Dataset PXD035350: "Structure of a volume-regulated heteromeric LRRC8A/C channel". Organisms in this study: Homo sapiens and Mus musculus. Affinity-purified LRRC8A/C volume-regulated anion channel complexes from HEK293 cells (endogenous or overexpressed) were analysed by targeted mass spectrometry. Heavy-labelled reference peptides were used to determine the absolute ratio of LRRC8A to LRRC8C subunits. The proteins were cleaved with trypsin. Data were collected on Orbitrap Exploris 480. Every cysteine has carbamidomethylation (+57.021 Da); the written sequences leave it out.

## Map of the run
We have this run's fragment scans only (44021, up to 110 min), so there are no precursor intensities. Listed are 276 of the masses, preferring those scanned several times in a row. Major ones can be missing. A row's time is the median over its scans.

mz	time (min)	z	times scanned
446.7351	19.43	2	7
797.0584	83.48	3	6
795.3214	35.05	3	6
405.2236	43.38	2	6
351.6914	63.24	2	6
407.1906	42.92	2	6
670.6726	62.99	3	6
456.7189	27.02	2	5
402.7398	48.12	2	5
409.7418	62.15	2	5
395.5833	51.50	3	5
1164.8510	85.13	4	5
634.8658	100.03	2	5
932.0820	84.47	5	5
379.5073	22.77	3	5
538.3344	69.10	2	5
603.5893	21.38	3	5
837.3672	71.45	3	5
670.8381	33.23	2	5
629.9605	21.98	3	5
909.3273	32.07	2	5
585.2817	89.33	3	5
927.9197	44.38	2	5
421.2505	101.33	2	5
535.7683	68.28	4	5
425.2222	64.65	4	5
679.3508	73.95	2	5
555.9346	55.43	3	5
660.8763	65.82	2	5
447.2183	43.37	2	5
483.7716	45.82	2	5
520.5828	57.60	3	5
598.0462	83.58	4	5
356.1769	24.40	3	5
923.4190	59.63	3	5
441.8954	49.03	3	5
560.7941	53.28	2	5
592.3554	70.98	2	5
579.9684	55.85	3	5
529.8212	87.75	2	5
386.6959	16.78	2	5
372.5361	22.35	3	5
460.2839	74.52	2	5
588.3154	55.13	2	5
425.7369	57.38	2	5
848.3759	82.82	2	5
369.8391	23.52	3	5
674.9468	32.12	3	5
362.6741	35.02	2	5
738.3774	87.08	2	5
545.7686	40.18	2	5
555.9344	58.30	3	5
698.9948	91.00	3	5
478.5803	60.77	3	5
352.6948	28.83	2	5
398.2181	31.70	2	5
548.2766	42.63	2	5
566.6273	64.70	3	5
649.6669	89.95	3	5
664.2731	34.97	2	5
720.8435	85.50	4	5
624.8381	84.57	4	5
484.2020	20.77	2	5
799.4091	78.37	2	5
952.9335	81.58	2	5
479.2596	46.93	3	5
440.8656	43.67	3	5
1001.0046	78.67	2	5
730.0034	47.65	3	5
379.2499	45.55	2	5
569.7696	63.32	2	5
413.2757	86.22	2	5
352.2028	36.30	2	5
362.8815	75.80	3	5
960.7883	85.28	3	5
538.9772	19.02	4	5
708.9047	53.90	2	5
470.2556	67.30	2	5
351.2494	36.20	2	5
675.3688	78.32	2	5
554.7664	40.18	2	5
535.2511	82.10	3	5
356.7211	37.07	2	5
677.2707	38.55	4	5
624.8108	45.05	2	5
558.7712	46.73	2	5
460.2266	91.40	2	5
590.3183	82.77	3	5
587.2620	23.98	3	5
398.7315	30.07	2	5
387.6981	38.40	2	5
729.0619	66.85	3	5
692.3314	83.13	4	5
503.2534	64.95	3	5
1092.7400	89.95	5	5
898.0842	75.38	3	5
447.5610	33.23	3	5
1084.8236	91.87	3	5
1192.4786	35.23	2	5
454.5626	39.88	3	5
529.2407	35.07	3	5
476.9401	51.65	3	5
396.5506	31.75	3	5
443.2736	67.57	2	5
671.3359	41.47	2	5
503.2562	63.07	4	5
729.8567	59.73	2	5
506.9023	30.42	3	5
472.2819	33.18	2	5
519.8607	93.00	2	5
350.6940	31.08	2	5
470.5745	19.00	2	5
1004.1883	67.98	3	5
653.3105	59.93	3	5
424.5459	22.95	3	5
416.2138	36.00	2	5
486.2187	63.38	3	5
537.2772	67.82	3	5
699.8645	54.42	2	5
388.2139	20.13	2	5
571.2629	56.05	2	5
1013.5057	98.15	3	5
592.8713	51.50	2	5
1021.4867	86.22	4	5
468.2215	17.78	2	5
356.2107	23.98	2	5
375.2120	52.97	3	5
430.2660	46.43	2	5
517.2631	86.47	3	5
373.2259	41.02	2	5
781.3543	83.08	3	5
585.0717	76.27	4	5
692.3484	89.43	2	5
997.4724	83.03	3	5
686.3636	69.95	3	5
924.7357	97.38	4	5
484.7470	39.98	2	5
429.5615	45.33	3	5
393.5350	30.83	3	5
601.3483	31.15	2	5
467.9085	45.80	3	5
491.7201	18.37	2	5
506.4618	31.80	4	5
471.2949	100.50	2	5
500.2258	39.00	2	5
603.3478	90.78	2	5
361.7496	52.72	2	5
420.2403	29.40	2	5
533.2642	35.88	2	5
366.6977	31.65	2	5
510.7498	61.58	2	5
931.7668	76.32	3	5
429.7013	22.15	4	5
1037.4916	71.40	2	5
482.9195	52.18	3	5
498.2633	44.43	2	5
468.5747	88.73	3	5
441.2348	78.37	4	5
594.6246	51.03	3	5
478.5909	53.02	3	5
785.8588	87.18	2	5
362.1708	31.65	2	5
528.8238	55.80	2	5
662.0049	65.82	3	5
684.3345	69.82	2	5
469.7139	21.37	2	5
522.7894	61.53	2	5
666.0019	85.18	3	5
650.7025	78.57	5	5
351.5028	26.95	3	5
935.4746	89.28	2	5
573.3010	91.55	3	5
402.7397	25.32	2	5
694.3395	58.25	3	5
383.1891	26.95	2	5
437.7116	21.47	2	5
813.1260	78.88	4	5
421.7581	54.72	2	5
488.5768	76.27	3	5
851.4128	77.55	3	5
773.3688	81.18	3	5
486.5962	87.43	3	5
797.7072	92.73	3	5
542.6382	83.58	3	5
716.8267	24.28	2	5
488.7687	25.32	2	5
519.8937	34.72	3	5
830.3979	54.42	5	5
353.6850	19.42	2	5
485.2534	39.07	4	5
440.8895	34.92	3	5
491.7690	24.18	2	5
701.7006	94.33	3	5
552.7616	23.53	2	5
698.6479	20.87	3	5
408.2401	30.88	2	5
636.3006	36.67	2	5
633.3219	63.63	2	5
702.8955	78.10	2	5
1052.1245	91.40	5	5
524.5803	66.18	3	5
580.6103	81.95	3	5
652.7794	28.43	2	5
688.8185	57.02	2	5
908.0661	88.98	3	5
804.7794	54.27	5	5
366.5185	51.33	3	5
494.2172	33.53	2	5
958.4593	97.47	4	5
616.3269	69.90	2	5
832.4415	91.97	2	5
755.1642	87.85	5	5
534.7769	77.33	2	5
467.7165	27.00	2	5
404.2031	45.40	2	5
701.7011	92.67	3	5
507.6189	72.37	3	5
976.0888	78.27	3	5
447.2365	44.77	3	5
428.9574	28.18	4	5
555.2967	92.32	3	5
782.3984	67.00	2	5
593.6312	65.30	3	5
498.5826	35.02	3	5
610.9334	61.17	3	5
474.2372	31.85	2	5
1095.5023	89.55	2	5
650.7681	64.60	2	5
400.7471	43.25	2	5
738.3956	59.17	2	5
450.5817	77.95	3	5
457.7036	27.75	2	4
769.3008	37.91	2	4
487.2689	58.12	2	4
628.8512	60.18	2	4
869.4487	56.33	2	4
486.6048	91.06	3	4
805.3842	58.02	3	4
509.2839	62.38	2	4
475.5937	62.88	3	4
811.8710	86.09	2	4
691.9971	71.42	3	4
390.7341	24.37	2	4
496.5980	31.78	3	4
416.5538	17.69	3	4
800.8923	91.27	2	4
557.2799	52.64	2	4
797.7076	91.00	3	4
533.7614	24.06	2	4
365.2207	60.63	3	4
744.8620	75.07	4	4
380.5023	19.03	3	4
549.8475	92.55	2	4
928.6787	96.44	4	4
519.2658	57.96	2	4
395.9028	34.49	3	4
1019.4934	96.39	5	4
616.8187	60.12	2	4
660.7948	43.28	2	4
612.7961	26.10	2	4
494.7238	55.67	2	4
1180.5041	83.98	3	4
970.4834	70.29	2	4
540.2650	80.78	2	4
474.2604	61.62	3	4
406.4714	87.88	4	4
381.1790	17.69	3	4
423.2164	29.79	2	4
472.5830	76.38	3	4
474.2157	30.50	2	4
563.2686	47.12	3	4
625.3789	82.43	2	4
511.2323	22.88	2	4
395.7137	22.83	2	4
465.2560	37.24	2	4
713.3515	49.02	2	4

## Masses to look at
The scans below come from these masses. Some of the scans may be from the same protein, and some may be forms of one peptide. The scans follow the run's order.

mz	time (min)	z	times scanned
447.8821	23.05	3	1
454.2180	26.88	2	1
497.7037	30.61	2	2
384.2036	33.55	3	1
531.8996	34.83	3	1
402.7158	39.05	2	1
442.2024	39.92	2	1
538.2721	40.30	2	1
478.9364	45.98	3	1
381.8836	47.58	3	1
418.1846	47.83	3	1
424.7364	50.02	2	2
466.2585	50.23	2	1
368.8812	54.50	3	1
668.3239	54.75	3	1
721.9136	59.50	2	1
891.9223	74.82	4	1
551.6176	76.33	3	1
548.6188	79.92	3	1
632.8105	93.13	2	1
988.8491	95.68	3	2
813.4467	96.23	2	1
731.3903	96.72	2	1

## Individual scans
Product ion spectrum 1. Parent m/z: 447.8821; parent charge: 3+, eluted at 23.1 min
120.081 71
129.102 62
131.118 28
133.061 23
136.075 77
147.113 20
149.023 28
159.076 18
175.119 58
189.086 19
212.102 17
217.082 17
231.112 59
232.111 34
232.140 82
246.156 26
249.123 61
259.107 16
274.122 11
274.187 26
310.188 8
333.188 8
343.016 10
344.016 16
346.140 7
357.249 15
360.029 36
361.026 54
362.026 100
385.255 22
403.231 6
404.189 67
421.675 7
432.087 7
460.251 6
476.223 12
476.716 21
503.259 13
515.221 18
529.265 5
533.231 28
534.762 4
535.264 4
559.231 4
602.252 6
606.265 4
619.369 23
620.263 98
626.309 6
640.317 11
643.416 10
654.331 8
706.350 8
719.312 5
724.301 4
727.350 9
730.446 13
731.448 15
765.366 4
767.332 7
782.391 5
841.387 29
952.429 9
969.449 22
Fragment annotation: y1+ at 175.119 | y2+ at 246.156 | y4+ at 503.259 | y5+ at 640.317 | y6+ at 727.350 | y7+ at 841.387 | y8+ at 969.449 | y9++ at 534.762 | b2+ at 274.122 | y8-NH3+ at 952.429 | y8-H2O++ at 476.223 | y8-NH3++ at 476.716 | y10-NH3++ at 606.265 | y9++ 13C at 535.264
Top candidate: LCVQNSHQEAR (confidence 99%)

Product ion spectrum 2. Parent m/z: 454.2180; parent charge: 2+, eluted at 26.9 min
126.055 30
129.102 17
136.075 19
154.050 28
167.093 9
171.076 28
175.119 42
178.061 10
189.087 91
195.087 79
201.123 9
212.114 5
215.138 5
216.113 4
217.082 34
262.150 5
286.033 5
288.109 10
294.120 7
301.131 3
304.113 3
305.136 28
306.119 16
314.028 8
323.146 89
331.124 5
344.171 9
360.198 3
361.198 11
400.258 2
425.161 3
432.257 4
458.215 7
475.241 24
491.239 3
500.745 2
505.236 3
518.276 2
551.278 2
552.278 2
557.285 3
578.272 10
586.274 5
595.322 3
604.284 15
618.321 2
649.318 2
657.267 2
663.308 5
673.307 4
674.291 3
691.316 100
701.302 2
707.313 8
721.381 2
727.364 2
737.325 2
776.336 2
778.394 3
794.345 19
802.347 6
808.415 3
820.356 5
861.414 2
Fragment annotation: y1+ at 175.119 | y3+ at 360.198 | y4+ at 491.239 | y5+ at 578.272 | y6+ at 707.313 | y7+ at 794.345 | b2+ at 201.123 | y7-H2O+ at 776.336
Top candidate: ISESMANR (confidence 90%)

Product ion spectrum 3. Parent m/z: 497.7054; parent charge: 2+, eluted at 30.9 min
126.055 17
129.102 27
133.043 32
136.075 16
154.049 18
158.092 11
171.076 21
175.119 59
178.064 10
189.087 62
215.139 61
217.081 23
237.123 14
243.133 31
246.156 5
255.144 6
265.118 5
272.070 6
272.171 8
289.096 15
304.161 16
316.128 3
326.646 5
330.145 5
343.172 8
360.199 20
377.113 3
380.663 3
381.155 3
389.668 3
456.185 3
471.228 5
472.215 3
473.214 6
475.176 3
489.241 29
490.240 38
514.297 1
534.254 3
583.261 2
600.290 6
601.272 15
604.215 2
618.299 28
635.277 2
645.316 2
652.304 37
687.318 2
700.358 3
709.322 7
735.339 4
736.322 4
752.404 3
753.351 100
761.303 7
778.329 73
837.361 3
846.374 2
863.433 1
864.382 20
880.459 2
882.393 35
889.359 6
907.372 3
Fragment annotation: y1+ at 175.119 | y2+ at 304.161 | y3+ at 490.240 | y4+ at 618.299 | y5+ at 778.329 | y5++ at 389.668 | y6+ at 907.372 | b2+ at 217.081 | b3+ at 377.113 | y1-NH3+ at 158.092 | y3-NH3+ at 473.214 | y4-H2O+ at 600.290 | y4-NH3+ at 601.272 | y5-NH3+ at 761.303 | y5-H2O++ at 380.663 | y5-NH3++ at 381.155 | y6-H2O+ at 889.359 | a2+ at 189.087 | CQW internal at 475.176 | ECQW internal at 604.215 | imm C(cam) at 133.043
Top candidate: SECQWER (confidence 99%)
Looks chimeric with: LETYENAR (2+, m/z 498.24): b2+ at 243.133 | y2+ at 246.156 | y3+ at 360.199 | y4+ at 489.241 | y5+ at 652.304 | y6+ at 753.351 | y7+ at 882.393

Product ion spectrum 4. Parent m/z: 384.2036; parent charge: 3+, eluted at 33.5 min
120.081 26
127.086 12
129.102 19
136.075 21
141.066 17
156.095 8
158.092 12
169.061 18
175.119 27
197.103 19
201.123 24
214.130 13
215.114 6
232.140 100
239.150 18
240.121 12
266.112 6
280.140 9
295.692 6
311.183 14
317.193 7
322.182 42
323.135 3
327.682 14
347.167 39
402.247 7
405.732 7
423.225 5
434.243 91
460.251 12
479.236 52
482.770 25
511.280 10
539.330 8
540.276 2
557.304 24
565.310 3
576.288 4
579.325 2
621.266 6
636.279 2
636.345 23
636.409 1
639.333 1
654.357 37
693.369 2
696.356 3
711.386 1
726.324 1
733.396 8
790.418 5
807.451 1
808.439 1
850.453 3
Fragment annotation: y1+ at 175.119 | y2+ at 232.140 | y3+ at 347.167 | y4+ at 460.251 | y5+ at 557.304 | y6+ at 654.357 | y6++ at 327.682 | y7++ at 405.732 | y8++ at 434.243 | y9++ at 482.770 | y9+++ at 322.182 | y10++ at 511.280 | y1-NH3+ at 158.092 | y2-H2O+ at 214.130 | y2-NH3+ at 215.114 | y5-NH3+ at 540.276 | y6-H2O+ at 636.345 | y8-NH3+ at 850.453 | b2-H2O+ at 169.061 | b3-H2O+ at 266.112 | b4-H2O+ at 323.135 | b5-H2O+ at 479.236 | b5-H2O++ at 240.121 | b6-H2O+ at 576.288 | PGR internal at 311.183 | PPLD internal at 423.225
Top candidate: EGPGRPPLDGR (confidence 99%)

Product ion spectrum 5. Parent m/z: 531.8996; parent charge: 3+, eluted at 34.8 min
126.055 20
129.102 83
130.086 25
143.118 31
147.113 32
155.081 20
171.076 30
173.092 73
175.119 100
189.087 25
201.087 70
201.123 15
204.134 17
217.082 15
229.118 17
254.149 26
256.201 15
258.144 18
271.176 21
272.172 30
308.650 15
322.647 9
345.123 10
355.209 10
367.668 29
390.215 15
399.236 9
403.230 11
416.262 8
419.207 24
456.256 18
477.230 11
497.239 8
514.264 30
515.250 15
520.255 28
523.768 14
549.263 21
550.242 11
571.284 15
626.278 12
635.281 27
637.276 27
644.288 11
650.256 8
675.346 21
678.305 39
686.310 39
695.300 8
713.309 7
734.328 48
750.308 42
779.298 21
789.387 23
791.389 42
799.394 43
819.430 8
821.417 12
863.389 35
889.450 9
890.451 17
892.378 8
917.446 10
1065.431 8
Fragment annotation: y1+ at 147.113 | y2+ at 204.134 | y3+ at 390.215 | y4+ at 550.242 | y5+ at 637.276 | y6+ at 734.328 | y6++ at 367.668 | y9+ at 1065.431 | b2+ at 217.082 | b6+ at 644.288 | b6++ at 322.647 | y1-H2O+ at 129.102 | y1-NH3+ at 130.086 | b6-H2O+ at 626.278 | b7-H2O+ at 713.309 | a2+ at 189.087
Top candidate: ESPSKDSEPSCWGK (confidence 99%)

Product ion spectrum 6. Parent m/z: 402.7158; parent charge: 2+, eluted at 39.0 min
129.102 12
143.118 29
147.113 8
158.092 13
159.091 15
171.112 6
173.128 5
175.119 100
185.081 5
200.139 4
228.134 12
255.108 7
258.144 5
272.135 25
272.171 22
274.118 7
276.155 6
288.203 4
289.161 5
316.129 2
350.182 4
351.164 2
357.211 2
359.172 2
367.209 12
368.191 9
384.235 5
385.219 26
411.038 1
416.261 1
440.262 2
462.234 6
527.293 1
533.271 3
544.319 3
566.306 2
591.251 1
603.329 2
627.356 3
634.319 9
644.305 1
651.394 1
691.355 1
Fragment annotation: y1+ at 147.113 | y2+ at 276.155 | y3+ at 462.234 | y4+ at 533.271 | y5+ at 634.319 | b2+ at 171.112 | y1-H2O+ at 129.102 | y2-H2O+ at 258.144 | a2+ at 143.118 | TAW internal at 359.172 | imm W at 159.091
Top candidate: AVTAWEK (confidence 85%) / none of these (confidence 15%)

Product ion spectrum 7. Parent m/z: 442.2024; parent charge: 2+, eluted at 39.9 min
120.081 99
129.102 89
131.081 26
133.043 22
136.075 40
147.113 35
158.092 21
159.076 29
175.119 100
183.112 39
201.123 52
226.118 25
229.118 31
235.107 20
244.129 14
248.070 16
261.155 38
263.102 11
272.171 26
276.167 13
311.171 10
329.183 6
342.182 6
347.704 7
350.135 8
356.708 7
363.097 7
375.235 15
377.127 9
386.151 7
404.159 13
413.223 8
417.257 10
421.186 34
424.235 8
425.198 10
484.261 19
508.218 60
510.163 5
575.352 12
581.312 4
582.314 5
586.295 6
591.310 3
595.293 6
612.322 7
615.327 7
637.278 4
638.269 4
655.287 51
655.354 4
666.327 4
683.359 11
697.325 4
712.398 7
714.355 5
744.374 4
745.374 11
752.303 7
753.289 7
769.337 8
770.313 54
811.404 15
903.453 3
Fragment annotation: y1+ at 147.113 | y2+ at 261.155 | y3+ at 421.186 | y4+ at 508.218 | y5+ at 655.287 | y6+ at 770.313 | b2+ at 229.118 | y1-H2O+ at 129.102 | y2-NH3+ at 244.129 | y3-NH3+ at 404.159 | y5-H2O+ at 637.278 | y6-H2O+ at 752.303 | y6-NH3+ at 753.289 | a2+ at 201.123 | FS internal at 235.107 | SC internal at 248.070 | DF internal at 263.102 | DFS internal at 350.135 | DFSC internal at 510.163 | imm F at 120.081 | imm C(cam) at 133.043
Top candidate: LDFSCNK (confidence 99%)

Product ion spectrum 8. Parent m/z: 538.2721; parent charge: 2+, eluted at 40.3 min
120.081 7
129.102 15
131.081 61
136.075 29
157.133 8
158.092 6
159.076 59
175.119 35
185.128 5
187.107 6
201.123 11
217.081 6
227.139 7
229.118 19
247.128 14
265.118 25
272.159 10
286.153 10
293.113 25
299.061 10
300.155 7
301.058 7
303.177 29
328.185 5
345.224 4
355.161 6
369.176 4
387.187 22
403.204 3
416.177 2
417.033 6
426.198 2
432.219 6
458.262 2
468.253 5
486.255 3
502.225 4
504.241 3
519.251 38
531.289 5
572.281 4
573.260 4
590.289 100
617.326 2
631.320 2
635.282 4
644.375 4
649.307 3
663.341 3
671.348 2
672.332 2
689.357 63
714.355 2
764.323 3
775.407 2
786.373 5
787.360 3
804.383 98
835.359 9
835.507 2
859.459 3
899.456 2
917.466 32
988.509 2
Fragment annotation: y1+ at 175.119 | y2+ at 303.177 | y3+ at 432.219 | y4+ at 519.251 | y5+ at 590.289 | y6+ at 689.357 | y7+ at 804.383 | y8+ at 917.466 | y9+ at 988.509 | b2+ at 159.076 | b3+ at 272.159 | b4+ at 387.187 | b5+ at 486.255 | y1-NH3+ at 158.092 | y2-NH3+ at 286.153 | y4-NH3+ at 502.225 | y5-H2O+ at 572.281 | y5-NH3+ at 573.260 | y6-H2O+ at 671.348 | y6-NH3+ at 672.332 | y7-H2O+ at 786.373 | y7-NH3+ at 787.360 | y8-H2O+ at 899.456 | b4-H2O+ at 369.176 | a2+ at 131.081 | a5+ at 458.262 | AL-CO internal at 157.133 | AL internal at 185.128 | LD-CO internal at 201.123 | SE internal at 217.081 | LD internal at 229.118 | ALD internal at 300.155 | LDV internal at 328.185 | ASEQ internal at 416.177
Top candidate: SALDVASEQR (confidence 99%)

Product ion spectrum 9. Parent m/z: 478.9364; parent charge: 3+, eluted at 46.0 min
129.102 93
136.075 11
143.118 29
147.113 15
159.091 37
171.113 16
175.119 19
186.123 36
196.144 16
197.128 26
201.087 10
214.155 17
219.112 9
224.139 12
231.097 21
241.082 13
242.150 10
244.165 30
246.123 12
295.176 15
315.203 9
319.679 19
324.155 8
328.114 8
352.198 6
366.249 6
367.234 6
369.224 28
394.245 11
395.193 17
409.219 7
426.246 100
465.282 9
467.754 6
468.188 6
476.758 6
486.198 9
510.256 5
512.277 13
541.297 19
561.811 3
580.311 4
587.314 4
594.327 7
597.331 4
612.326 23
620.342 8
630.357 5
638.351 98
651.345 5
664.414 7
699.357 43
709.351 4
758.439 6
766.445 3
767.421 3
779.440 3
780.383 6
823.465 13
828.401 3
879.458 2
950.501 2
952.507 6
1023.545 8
Fragment annotation: y1+ at 147.113 | y2+ at 244.165 | y3+ at 315.203 | y5+ at 541.297 | y6+ at 638.351 | y6++ at 319.679 | y7+ at 766.445 | y8+ at 823.465 | y9+ at 952.507 | y9++ at 476.758 | y10+ at 1023.545 | y10++ at 512.277 | y11++ at 561.811 | y12++ at 597.331 | b2+ at 242.150 | y1-H2O+ at 129.102 | y6-H2O+ at 620.342 | y9-H2O++ at 467.754 | b2-H2O+ at 224.139 | b3-H2O+ at 295.176 | b4-H2O+ at 394.245 | b5-H2O+ at 465.282 | b6-H2O+ at 594.327 | b7-H2O+ at 651.345 | b8-H2O+ at 779.440 | b12-H2O++ at 587.314 | a2+ at 214.155 | PPE internal at 324.155 | PPEA internal at 395.193
Top candidate: QLAVAEGKPPEAPK (confidence 99%)
Looks chimeric with: EESWGPPR (2+, m/z 479.22): y1+ at 175.119 | y3+ at 369.224 | y4+ at 426.246 | y5+ at 612.326 | y6+ at 699.357 | y7+ at 828.401

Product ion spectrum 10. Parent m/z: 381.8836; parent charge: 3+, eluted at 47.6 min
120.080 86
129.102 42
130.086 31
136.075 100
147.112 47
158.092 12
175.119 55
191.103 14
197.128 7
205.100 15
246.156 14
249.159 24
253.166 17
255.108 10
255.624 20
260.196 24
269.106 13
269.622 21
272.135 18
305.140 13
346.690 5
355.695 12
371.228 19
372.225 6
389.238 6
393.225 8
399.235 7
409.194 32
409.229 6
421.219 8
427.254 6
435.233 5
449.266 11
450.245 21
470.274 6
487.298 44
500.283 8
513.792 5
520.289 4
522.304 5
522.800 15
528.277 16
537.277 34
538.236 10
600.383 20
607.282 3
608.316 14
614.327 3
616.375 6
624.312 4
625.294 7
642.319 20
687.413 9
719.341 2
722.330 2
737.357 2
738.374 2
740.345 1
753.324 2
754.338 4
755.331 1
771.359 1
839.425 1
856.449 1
Fragment annotation: y1+ at 147.112 | y2+ at 260.196 | y3+ at 389.238 | b3+ at 399.235 | b4+ at 528.277 | b5+ at 642.319 | y1-H2O+ at 129.102 | y1-NH3+ at 130.086 | y3-H2O+ at 371.228 | b2-NH3+ at 253.166 | b5-H2O+ at 624.312 | b5-NH3+ at 625.294 | b6-NH3+ at 738.374 | a4+ at 500.283 | a5+ at 614.327
Top candidate: LREENLELK (confidence 99%)
Looks chimeric with: DRHEASGFAR (3+, m/z 382.52): y1+ at 175.119 | y2+ at 246.156 | b2+ at 272.135 | y3+ at 393.225 | b3+ at 409.194 | y4+ at 450.245 | y5+ at 537.277 | b4+ at 538.236 | y6+ at 608.316 | y7+ at 737.357 | b7+ at 753.324

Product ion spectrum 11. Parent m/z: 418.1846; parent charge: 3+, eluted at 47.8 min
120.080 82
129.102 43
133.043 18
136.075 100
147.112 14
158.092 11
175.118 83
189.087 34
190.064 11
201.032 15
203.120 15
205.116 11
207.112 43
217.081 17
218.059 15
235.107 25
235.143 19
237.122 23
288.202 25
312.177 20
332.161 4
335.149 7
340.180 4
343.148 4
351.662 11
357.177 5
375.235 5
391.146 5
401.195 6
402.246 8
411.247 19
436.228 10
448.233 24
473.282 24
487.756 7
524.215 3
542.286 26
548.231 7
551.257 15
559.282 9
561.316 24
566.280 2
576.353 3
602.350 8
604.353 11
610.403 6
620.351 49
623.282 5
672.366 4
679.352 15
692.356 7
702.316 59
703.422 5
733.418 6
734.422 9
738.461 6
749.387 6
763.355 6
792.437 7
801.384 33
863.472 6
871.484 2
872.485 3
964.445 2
Fragment annotation: y1+ at 175.118 | y2+ at 312.177 | y3+ at 411.247 | y4+ at 542.286 | y5+ at 702.316 | y5++ at 351.662 | y6+ at 801.384 | y6++ at 401.195 | y7+ at 964.445 | b2+ at 218.059 | y1-NH3+ at 158.092 | y5-NH3++ at 343.148 | a2+ at 190.064 | VCM internal at 391.146 | imm C(cam) at 133.043 | imm Y at 136.075
Top candidate: GCAYVCMVHR (confidence 99%)

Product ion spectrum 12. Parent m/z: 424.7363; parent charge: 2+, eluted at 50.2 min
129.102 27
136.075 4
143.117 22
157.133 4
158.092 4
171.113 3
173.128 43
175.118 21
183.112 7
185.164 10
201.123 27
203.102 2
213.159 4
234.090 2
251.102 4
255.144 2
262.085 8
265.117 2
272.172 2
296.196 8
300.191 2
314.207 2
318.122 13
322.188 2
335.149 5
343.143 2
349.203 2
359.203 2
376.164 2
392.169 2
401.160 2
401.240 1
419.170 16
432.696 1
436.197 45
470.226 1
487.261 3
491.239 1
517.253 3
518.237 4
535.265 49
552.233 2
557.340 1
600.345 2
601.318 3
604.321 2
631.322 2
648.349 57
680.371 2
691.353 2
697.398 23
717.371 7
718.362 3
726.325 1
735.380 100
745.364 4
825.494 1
Fragment annotation: y1+ at 175.118 | y2+ at 335.149 | y4+ at 535.265 | y5+ at 648.349 | y6+ at 735.380 | b2+ at 201.123 | b3+ at 314.207 | y1-NH3+ at 158.092 | y2-NH3+ at 318.122 | y4-H2O+ at 517.253 | y4-NH3+ at 518.237 | y5-NH3+ at 631.322 | y6-H2O+ at 717.371 | b2-H2O+ at 183.112 | b3-H2O+ at 296.196 | a2+ at 173.128 | SLLS internal at 401.240
Top candidate: LSLLSCR (confidence 95%)

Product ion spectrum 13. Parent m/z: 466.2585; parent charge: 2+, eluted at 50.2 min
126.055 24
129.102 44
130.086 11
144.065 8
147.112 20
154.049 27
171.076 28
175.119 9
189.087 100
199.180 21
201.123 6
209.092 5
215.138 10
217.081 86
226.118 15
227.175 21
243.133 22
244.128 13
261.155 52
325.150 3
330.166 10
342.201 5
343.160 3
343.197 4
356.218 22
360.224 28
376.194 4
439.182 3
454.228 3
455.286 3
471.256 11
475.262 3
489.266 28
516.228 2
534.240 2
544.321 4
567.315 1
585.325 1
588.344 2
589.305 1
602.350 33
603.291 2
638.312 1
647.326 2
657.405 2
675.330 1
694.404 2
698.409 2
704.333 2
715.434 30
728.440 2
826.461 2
Fragment annotation: y1+ at 147.112 | y2+ at 261.155 | y3+ at 360.224 | y4+ at 489.266 | y5+ at 602.350 | y6+ at 715.434 | b2+ at 217.081 | b3+ at 330.166 | y1-H2O+ at 129.102 | y1-NH3+ at 130.086 | y2-NH3+ at 244.128 | y3-NH3+ at 343.197 | y4-H2O+ at 471.256 | y5-NH3+ at 585.325 | y6-NH3+ at 698.409 | y7-H2O+ at 826.461 | a2+ at 189.087 | LL-CO internal at 199.180 | EL-CO internal at 215.138 | LL internal at 227.175 | EL internal at 243.133 | EVN-H2O internal at 325.150 | LEV internal at 342.201 | EVN internal at 343.160 | ELL internal at 356.218 | LLEV internal at 455.286
Top candidate: SELLEVNK (confidence 99%)
Looks chimeric with: GHNQPCLLVGSGR (3+, m/z 465.57): y1+ at 175.119 | y4+ at 376.194 | y5+ at 475.262 | b5+ at 534.240 | y6+ at 588.344

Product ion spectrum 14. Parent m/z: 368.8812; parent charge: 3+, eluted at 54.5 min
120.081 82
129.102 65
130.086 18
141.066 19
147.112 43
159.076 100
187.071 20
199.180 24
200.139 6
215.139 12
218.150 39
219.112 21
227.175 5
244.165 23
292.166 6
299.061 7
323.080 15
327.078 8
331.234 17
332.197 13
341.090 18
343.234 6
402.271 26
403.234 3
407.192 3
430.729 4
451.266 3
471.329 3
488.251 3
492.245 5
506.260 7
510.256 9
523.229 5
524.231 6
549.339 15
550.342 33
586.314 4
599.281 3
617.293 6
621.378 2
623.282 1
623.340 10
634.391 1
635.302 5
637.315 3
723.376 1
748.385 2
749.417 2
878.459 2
Fragment annotation: y1+ at 147.112 | y2+ at 244.165 | y3+ at 343.234 | y4+ at 471.329 | y5+ at 634.391 | y6+ at 749.417 | y7+ at 878.459 | b2+ at 227.175 | y1-H2O+ at 129.102 | y1-NH3+ at 130.086 | y7-H2O++ at 430.729 | a2+ at 199.180
Top candidate: LLEDYKVPK (confidence 99%)

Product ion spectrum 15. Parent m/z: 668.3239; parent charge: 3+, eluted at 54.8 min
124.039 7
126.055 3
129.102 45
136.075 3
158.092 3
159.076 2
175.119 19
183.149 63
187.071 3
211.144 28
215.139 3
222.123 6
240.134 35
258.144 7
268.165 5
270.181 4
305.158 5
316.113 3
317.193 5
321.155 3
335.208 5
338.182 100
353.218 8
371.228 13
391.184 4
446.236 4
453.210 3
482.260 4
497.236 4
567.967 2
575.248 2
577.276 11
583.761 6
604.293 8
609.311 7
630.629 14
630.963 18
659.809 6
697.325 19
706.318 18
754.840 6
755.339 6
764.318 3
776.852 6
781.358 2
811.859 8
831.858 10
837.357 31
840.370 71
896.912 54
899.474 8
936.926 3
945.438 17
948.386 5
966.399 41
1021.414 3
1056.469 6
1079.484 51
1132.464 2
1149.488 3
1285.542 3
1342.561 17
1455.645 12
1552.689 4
Fragment annotation: y1+ at 175.119 | y2+ at 338.182 | y3+ at 453.210 | y4+ at 609.311 | y4++ at 305.158 | y6+ at 781.358 | y6++ at 391.184 | y9++ at 583.761 | y11++ at 697.325 | y12++ at 754.840 | y13++ at 811.859 | y14++ at 840.370 | y15++ at 896.912 | y16++ at 945.438 | y16+++ at 630.629 | b2+ at 211.144 | y1-NH3+ at 158.092 | y2-NH3+ at 321.155 | y9-NH3+ at 1149.488 | y9-NH3++ at 575.248 | y14-NH3++ at 831.858 | y16-NH3++ at 936.926 | a2+ at 183.149 | EG-CO internal at 159.076 | EG internal at 187.071 | PLG internal at 268.165 | PLGND internal at 497.236 | imm Y at 136.075 | y16+++ 13C at 630.963 | y12++ 13C at 755.339
Top candidate: IPLGNDNIQQEGDRDYR (confidence 99%)
Looks chimeric with: EKLEMEMEAAR (2+, m/z 668.81): b2+ at 258.144 | y3+ at 317.193 | b3+ at 371.228 | y4+ at 446.236 | y5+ at 577.276 | y6+ at 706.318 | y7+ at 837.357 | y8+ at 966.399 | y9+ at 1079.484

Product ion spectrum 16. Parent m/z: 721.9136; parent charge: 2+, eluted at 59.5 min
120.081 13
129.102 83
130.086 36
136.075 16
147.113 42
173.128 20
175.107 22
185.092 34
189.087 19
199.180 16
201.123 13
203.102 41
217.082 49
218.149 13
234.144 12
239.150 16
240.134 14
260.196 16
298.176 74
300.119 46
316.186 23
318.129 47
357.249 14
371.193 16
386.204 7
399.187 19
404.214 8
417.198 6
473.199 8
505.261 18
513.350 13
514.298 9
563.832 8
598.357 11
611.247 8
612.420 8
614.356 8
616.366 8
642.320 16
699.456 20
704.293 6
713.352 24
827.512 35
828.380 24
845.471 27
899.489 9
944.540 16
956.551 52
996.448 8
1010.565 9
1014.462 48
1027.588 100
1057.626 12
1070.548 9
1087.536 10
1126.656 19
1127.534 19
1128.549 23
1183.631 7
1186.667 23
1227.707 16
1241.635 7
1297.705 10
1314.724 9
Fragment annotation: y1+ at 147.113 | y2+ at 260.196 | y5+ at 616.366 | y7+ at 845.471 | y8+ at 944.540 | y9+ at 1057.626 | y10+ at 1186.667 | y11+ at 1314.724 | b3+ at 386.204 | b5+ at 598.357 | b9+ at 1070.548 | b10+ at 1183.631 | y1-H2O+ at 129.102 | y1-NH3+ at 130.086 | y11-NH3+ at 1297.705 | b2-H2O+ at 239.150 | b2-NH3+ at 240.134
Top candidate: KQELVTQNELLK (confidence 99%)
Looks chimeric with: TTIIWDAHTGEAK (2+, m/z 721.87): b2+ at 203.102 | y2+ at 218.149 | b3+ at 316.186 | y4+ at 404.214 | y5+ at 505.261 | y6+ at 642.320 | y7+ at 713.352 | y8+ at 828.380 | y9+ at 1014.462

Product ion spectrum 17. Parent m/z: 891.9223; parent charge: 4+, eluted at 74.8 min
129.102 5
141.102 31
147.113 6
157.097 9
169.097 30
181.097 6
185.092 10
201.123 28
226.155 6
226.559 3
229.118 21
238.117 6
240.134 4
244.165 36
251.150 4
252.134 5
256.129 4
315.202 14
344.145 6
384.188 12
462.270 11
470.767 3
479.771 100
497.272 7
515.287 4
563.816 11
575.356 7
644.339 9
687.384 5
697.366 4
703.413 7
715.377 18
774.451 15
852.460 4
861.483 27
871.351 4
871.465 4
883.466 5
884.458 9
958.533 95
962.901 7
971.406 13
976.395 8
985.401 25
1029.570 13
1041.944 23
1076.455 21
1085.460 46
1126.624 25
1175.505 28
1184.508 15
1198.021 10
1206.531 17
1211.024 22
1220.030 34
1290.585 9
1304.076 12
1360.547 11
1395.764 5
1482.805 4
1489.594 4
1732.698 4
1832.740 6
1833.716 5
Fragment annotation: y1+ at 147.113 | y2+ at 244.165 | y3+ at 315.202 | y4+ at 462.270 | y5+ at 575.356 | y6+ at 703.413 | y7+ at 774.451 | y8+ at 861.483 | y9+ at 958.533 | y9++ at 479.771 | y10+ at 1029.570 | y10++ at 515.287 | y11+ at 1126.624 | y11++ at 563.816 | y14+ at 1395.764 | y15+ at 1482.805 | b2+ at 229.118 | b3+ at 344.145 | b12+ at 1360.547 | b13+ at 1489.594 | b17+ at 1832.740 | b18++ at 985.401 | b19++ at 1041.944 | b20++ at 1085.460 | b22++ at 1184.508 | b23++ at 1220.030 | b25++ at 1304.076 | y1-H2O+ at 129.102 | y2-H2O+ at 226.155 | y9-H2O++ at 470.767 | b18-H2O++ at 976.395 | b20-H2O++ at 1076.455 | b22-H2O++ at 1175.505 | b23-H2O++ at 1211.024 | a2+ at 201.123 | AP-CO internal at 141.102 | SP-CO internal at 157.097 | AP internal at 169.097 | SP internal at 185.092 | APS-H2O internal at 238.117 | APA internal at 240.134 | HL internal at 251.150 | APS internal at 256.129 | PSAQ internal at 384.188 | PSAQL internal at 497.272 | PSAQLF internal at 644.339
Top candidate: VEDATEREEEGDEGGQTHLSPTAPAPSAQLFAPK (confidence 99%)

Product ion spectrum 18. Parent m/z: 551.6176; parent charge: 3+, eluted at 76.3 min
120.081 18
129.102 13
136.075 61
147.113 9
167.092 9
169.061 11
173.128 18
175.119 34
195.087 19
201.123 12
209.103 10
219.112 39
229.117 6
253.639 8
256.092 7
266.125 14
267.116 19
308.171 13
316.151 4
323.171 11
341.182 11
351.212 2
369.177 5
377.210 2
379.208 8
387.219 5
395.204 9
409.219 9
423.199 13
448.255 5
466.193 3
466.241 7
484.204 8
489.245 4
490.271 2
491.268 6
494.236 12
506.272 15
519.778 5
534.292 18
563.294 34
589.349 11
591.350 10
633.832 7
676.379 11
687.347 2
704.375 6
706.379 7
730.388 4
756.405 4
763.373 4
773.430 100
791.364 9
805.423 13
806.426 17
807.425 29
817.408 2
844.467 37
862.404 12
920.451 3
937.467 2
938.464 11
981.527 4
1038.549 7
Fragment annotation: y1+ at 175.119 | y3+ at 409.219 | y4+ at 506.272 | y4++ at 253.639 | y5+ at 563.294 | y6+ at 676.379 | y7+ at 773.430 | y7++ at 387.219 | y8+ at 844.467 | y9+ at 981.527 | y9++ at 491.268 | y10+ at 1038.549 | y10++ at 519.778 | y12++ at 633.832 | y7-NH3+ at 756.405 | b2-H2O+ at 169.061 | b3-H2O+ at 256.092 | b4-H2O+ at 369.177 | b5-H2O+ at 484.204 | b8-H2O+ at 791.364 | b9-H2O+ at 862.404 | GH-CO internal at 167.092 | SL-CO internal at 173.128 | GH internal at 195.087 | SL internal at 201.123 | HA internal at 209.103 | LD internal at 229.117 | GHA internal at 266.125 | LGH internal at 308.171 | SLD internal at 316.151 | LGHA internal at 379.208 | DLGH internal at 423.199 | imm Y at 136.075
Top candidate: EGSLDLGHAPLGPYAR (confidence 99%)

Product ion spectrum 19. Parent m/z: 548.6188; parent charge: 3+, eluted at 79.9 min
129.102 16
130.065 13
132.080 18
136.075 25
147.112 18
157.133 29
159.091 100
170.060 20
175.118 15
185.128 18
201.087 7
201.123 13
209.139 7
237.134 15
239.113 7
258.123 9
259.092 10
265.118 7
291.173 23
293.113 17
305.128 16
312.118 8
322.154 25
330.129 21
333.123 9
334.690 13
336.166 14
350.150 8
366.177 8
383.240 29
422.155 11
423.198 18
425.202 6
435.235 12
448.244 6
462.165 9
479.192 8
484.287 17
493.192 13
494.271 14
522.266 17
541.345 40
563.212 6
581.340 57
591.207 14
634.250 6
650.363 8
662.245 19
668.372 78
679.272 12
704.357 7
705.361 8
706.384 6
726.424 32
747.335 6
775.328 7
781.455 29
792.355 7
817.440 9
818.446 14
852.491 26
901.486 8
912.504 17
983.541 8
Fragment annotation: y1+ at 147.112 | y3+ at 383.240 | y4+ at 484.287 | y5+ at 581.340 | y5++ at 291.173 | y6+ at 668.372 | y6++ at 334.690 | y7+ at 781.455 | y8+ at 852.491 | b2+ at 350.150 | b3+ at 479.192 | b5+ at 679.272 | b6+ at 792.355 | y1-H2O+ at 129.102 | y6-H2O+ at 650.363 | a2+ at 322.154 | EA internal at 201.087 | IS internal at 201.123 | HV-CO internal at 209.139 | HV internal at 237.134 | TH internal at 239.113 | EE internal at 259.092 | YE-CO internal at 265.118 | YE internal at 293.113 | EEA-H2O internal at 312.118 | EEA internal at 330.129 | PTH internal at 336.166 | YEE internal at 422.155 | SPTH internal at 423.198 | PTHV internal at 435.235 | YEEA internal at 493.192 | imm Y at 136.075 | imm W at 159.091
Top candidate: WYEEALAISPTHVK (confidence 99%)
Looks chimeric with: LAWGQPVGLR (2+, m/z 548.82): y1+ at 175.118 | b2+ at 185.128 | y5+ at 541.345 | y7+ at 726.424 | y8+ at 912.504 | y9+ at 983.541

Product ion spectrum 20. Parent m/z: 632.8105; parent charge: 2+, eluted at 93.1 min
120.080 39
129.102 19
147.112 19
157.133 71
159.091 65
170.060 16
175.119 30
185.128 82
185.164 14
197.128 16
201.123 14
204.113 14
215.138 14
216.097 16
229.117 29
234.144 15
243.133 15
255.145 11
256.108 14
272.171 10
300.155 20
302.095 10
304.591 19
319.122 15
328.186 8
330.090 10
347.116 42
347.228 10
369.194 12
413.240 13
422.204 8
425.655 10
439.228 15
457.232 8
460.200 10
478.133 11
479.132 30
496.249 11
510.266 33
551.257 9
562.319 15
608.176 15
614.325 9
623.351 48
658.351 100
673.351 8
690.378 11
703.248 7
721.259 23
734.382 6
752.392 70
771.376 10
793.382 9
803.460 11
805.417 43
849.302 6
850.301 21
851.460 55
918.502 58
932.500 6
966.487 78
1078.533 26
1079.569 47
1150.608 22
Fragment annotation: y1+ at 175.119 | y2+ at 272.171 | y6+ at 658.351 | y7+ at 805.417 | y8+ at 918.502 | y9+ at 1078.533 | b2+ at 347.116 | b3+ at 460.200 | y2-NH3+ at 255.145 | a2+ at 319.122 | imm F at 120.080 | imm W at 159.091
Top candidate: WCLFPTSTPR (confidence 99%)
Looks chimeric with: LALDVEIATYR (2+, m/z 632.35): b2+ at 185.128 | b4+ at 413.240 | y3+ at 439.228 | y4+ at 510.266 | y5+ at 623.351 | y6+ at 752.392 | y7+ at 851.460 | y8+ at 966.487 | y9+ at 1079.569 | y10+ at 1150.608

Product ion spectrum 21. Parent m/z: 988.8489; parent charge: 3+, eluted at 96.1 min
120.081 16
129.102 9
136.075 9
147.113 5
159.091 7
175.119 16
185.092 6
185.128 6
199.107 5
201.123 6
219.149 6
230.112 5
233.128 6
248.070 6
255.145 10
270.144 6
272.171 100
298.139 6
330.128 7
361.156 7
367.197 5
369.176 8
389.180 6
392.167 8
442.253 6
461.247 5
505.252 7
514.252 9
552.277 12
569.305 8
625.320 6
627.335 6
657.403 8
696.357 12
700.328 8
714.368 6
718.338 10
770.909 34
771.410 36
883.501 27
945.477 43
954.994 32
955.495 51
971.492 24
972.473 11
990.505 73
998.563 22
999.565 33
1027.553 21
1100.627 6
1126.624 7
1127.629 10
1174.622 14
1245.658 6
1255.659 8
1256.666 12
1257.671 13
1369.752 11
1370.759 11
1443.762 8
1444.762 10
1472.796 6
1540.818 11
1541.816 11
Fragment annotation: y1+ at 175.119 | y7+ at 657.403 | y9+ at 883.501 | y9++ at 442.253 | y11+ at 1027.553 | y12+ at 1174.622 | y13+ at 1245.658 | y15+ at 1443.762 | y16+ at 1540.818 | y16++ at 770.909 | y20++ at 954.994 | b2+ at 185.128 | b5+ at 514.252 | b6+ at 627.335 | b7+ at 714.368 | b7-H2O+ at 696.357 | PTA internal at 270.144 | EEA internal at 330.128 | PPTA internal at 367.197 | PPSS internal at 369.176 | FGSP internal at 389.180 | imm F at 120.081 | y16++ 13C at 771.410 | y20++ 13C at 955.495 | y15+ 13C at 1444.762 | y16+ 13C at 1541.816
Top candidate: ALEEALSIQTPPSSPPTAFGSPEGAGALLR (confidence 90%)

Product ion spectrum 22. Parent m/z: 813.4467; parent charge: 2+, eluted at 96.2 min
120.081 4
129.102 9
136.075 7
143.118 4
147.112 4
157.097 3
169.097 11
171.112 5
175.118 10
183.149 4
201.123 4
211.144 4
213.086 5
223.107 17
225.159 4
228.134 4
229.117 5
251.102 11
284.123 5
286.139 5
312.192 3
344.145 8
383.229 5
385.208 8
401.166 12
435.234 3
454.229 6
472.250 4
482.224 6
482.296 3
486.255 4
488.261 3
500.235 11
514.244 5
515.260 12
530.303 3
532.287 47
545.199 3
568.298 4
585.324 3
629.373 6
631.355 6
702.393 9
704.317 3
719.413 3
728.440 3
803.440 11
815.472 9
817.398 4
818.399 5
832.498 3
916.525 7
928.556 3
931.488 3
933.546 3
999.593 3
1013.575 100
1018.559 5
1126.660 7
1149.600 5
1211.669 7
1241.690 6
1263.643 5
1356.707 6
Fragment annotation: y1+ at 175.118 | y3+ at 435.234 | y4+ at 532.287 | y5+ at 631.355 | y6+ at 702.393 | y7+ at 803.440 | y8+ at 916.525 | y9+ at 1013.575 | y10+ at 1126.660 | y11+ at 1241.690 | y12+ at 1356.707 | b2+ at 157.097 | b4+ at 385.208 | b5+ at 500.235 | y4-NH3+ at 515.260 | b5-H2O+ at 482.224 | a2+ at 129.102 | GL-CO internal at 143.118 | GL internal at 171.112 | LP-CO internal at 183.149 | LD-CO internal at 201.123 | LP internal at 211.144 | LD internal at 229.117 | GLD internal at 286.139 | PLT internal at 312.192 | LDD internal at 344.145 | PLTA internal at 383.229 | GLDD internal at 401.166 | PLTAV internal at 482.296 | imm Y at 136.075
Top candidate: VGLDDLPLTAVPPYR (confidence 99%)
Looks chimeric with: SYLNMDAIMEAIKK (2+, m/z 813.91): y1+ at 147.112 | b2+ at 251.102 | y6+ at 719.413 | y7+ at 832.498 | y9+ at 1018.559 | y10+ at 1149.600 | y11+ at 1263.643

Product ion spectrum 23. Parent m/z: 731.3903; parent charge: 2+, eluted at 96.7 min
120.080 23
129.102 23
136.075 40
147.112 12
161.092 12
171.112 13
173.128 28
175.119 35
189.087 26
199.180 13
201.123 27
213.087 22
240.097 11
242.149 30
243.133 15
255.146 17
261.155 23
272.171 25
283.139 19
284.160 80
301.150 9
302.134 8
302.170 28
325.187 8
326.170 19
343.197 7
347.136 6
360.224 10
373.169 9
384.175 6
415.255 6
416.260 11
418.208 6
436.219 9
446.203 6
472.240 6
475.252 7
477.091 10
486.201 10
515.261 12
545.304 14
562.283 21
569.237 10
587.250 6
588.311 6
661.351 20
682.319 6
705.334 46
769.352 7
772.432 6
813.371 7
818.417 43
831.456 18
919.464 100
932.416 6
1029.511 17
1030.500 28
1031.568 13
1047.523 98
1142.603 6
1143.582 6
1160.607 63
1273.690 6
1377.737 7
Fragment annotation: y1+ at 175.119 | y3+ at 416.260 | y4+ at 545.304 | y5+ at 705.334 | y6+ at 818.417 | y7+ at 919.464 | y8+ at 1047.523 | y9+ at 1160.607 | y10+ at 1273.690 | b2+ at 189.087 | b3+ at 302.170 | b4+ at 415.255 | y8-NH3+ at 1030.500 | y8-H2O++ at 515.261 | y9-H2O+ at 1142.603 | y9-NH3+ at 1143.582 | b3-H2O+ at 284.160 | a2+ at 161.092 | SI-CO internal at 173.128 | SI internal at 201.123 | LQ internal at 242.149 | LQT-H2O internal at 325.187 | LQT internal at 343.197
Top candidate: TSILQTLCEQLR (confidence 99%)
Looks chimeric with: GGSVYPDICTISLVAVSDVNK (3+, m/z 732.04): y1+ at 147.112 | y2+ at 261.155 | b4+ at 301.150 | y3+ at 360.224 | y4+ at 475.252 | y5+ at 562.283 | y6+ at 661.351 | y8+ at 831.456 | y10+ at 1031.568

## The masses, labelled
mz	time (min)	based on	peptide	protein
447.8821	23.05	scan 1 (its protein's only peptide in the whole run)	LCVQNSHQEAR	CSTF2T (rests on one peptide)
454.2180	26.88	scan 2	ISESMANR	TTC7B
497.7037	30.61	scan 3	SECQWER	TTC7B
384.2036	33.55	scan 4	EGPGRPPLDGR	SCAF8
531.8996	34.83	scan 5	ESPSKDSEPSCWGK	PKP4
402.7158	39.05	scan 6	AVTAWEK	MARS1
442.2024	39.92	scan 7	LDFSCNK	LRCH2 (or a close relative)
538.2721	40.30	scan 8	SALDVASEQR	SBF1
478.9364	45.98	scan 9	QLAVAEGKPPEAPK	MARS1
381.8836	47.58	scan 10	LREENLELK	TNIP1
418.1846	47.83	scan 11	GCAYVCMVHR	SCAF8
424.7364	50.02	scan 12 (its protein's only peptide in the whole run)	LSLLSCR	Capn9 (rests on one peptide)
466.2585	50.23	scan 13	SELLEVNK	TNIP1
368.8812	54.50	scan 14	LLEDYKVPK	JMJD6
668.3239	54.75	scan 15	IPLGNDNIQQEGDRDYR	SCAF8
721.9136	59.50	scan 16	KQELVTQNELLK	TNIP1
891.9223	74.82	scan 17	VEDATEREEEGDEGGQTHLSPTAPAPSAQLFAPK	SBF1
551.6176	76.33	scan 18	EGSLDLGHAPLGPYAR	TMEM102
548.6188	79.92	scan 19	WYEEALAISPTHVK	TTC7B
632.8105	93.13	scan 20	WCLFPTSTPR	JMJD6
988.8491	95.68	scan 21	ALEEALSIQTPPSSPPTAFGSPEGAGALLR	TNIP1
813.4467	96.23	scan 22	VGLDDLPLTAVPPYR	TTC7B
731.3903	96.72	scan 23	TSILQTLCEQLR	TNIP1

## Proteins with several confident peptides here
- Scans 2, 3, 19 and 22: 4 peptides of Tetratricopeptide repeat protein 7B (TTC7B, Q86TV6). These scans cover residues 19-25, 123-137, 334-341 and 752-765 of its 843 residues.
- Scans 4, 11 and 15: 3 peptides of SR-related and CTD-associated factor 8 (SCAF8, Q9UPN6). These scans cover residues 513-522, 1001-1017 and 1047-1057 of its 1271 residues.
- Scans 6 and 9: 2 peptides of Methionine--tRNA ligase, cytoplasmic (MARS1, P56192). These scans cover residues 236-242 and 882-895 of its 900 residues.
- Scans 8 and 17: 2 peptides of Myotubularin-related protein 5 (SBF1, O95248). These scans cover residues 99-132 and 723-732 of its 1868 residues.
- Scans 10, 13, 16, 21 and 23: 5 peptides of TNFAIP3-interacting protein 1 (TNIP1, Q15025). These scans cover residues 205-216, 240-248, 311-318 and 422-463 of its 636 residues.
- Scans 14 and 20: 2 peptides of Bifunctional arginine demethylase and lysyl-hydroxylase JMJD6 (JMJD6, Q6NYC1). These scans cover residues 146-154 and 206-215 of its 403 residues.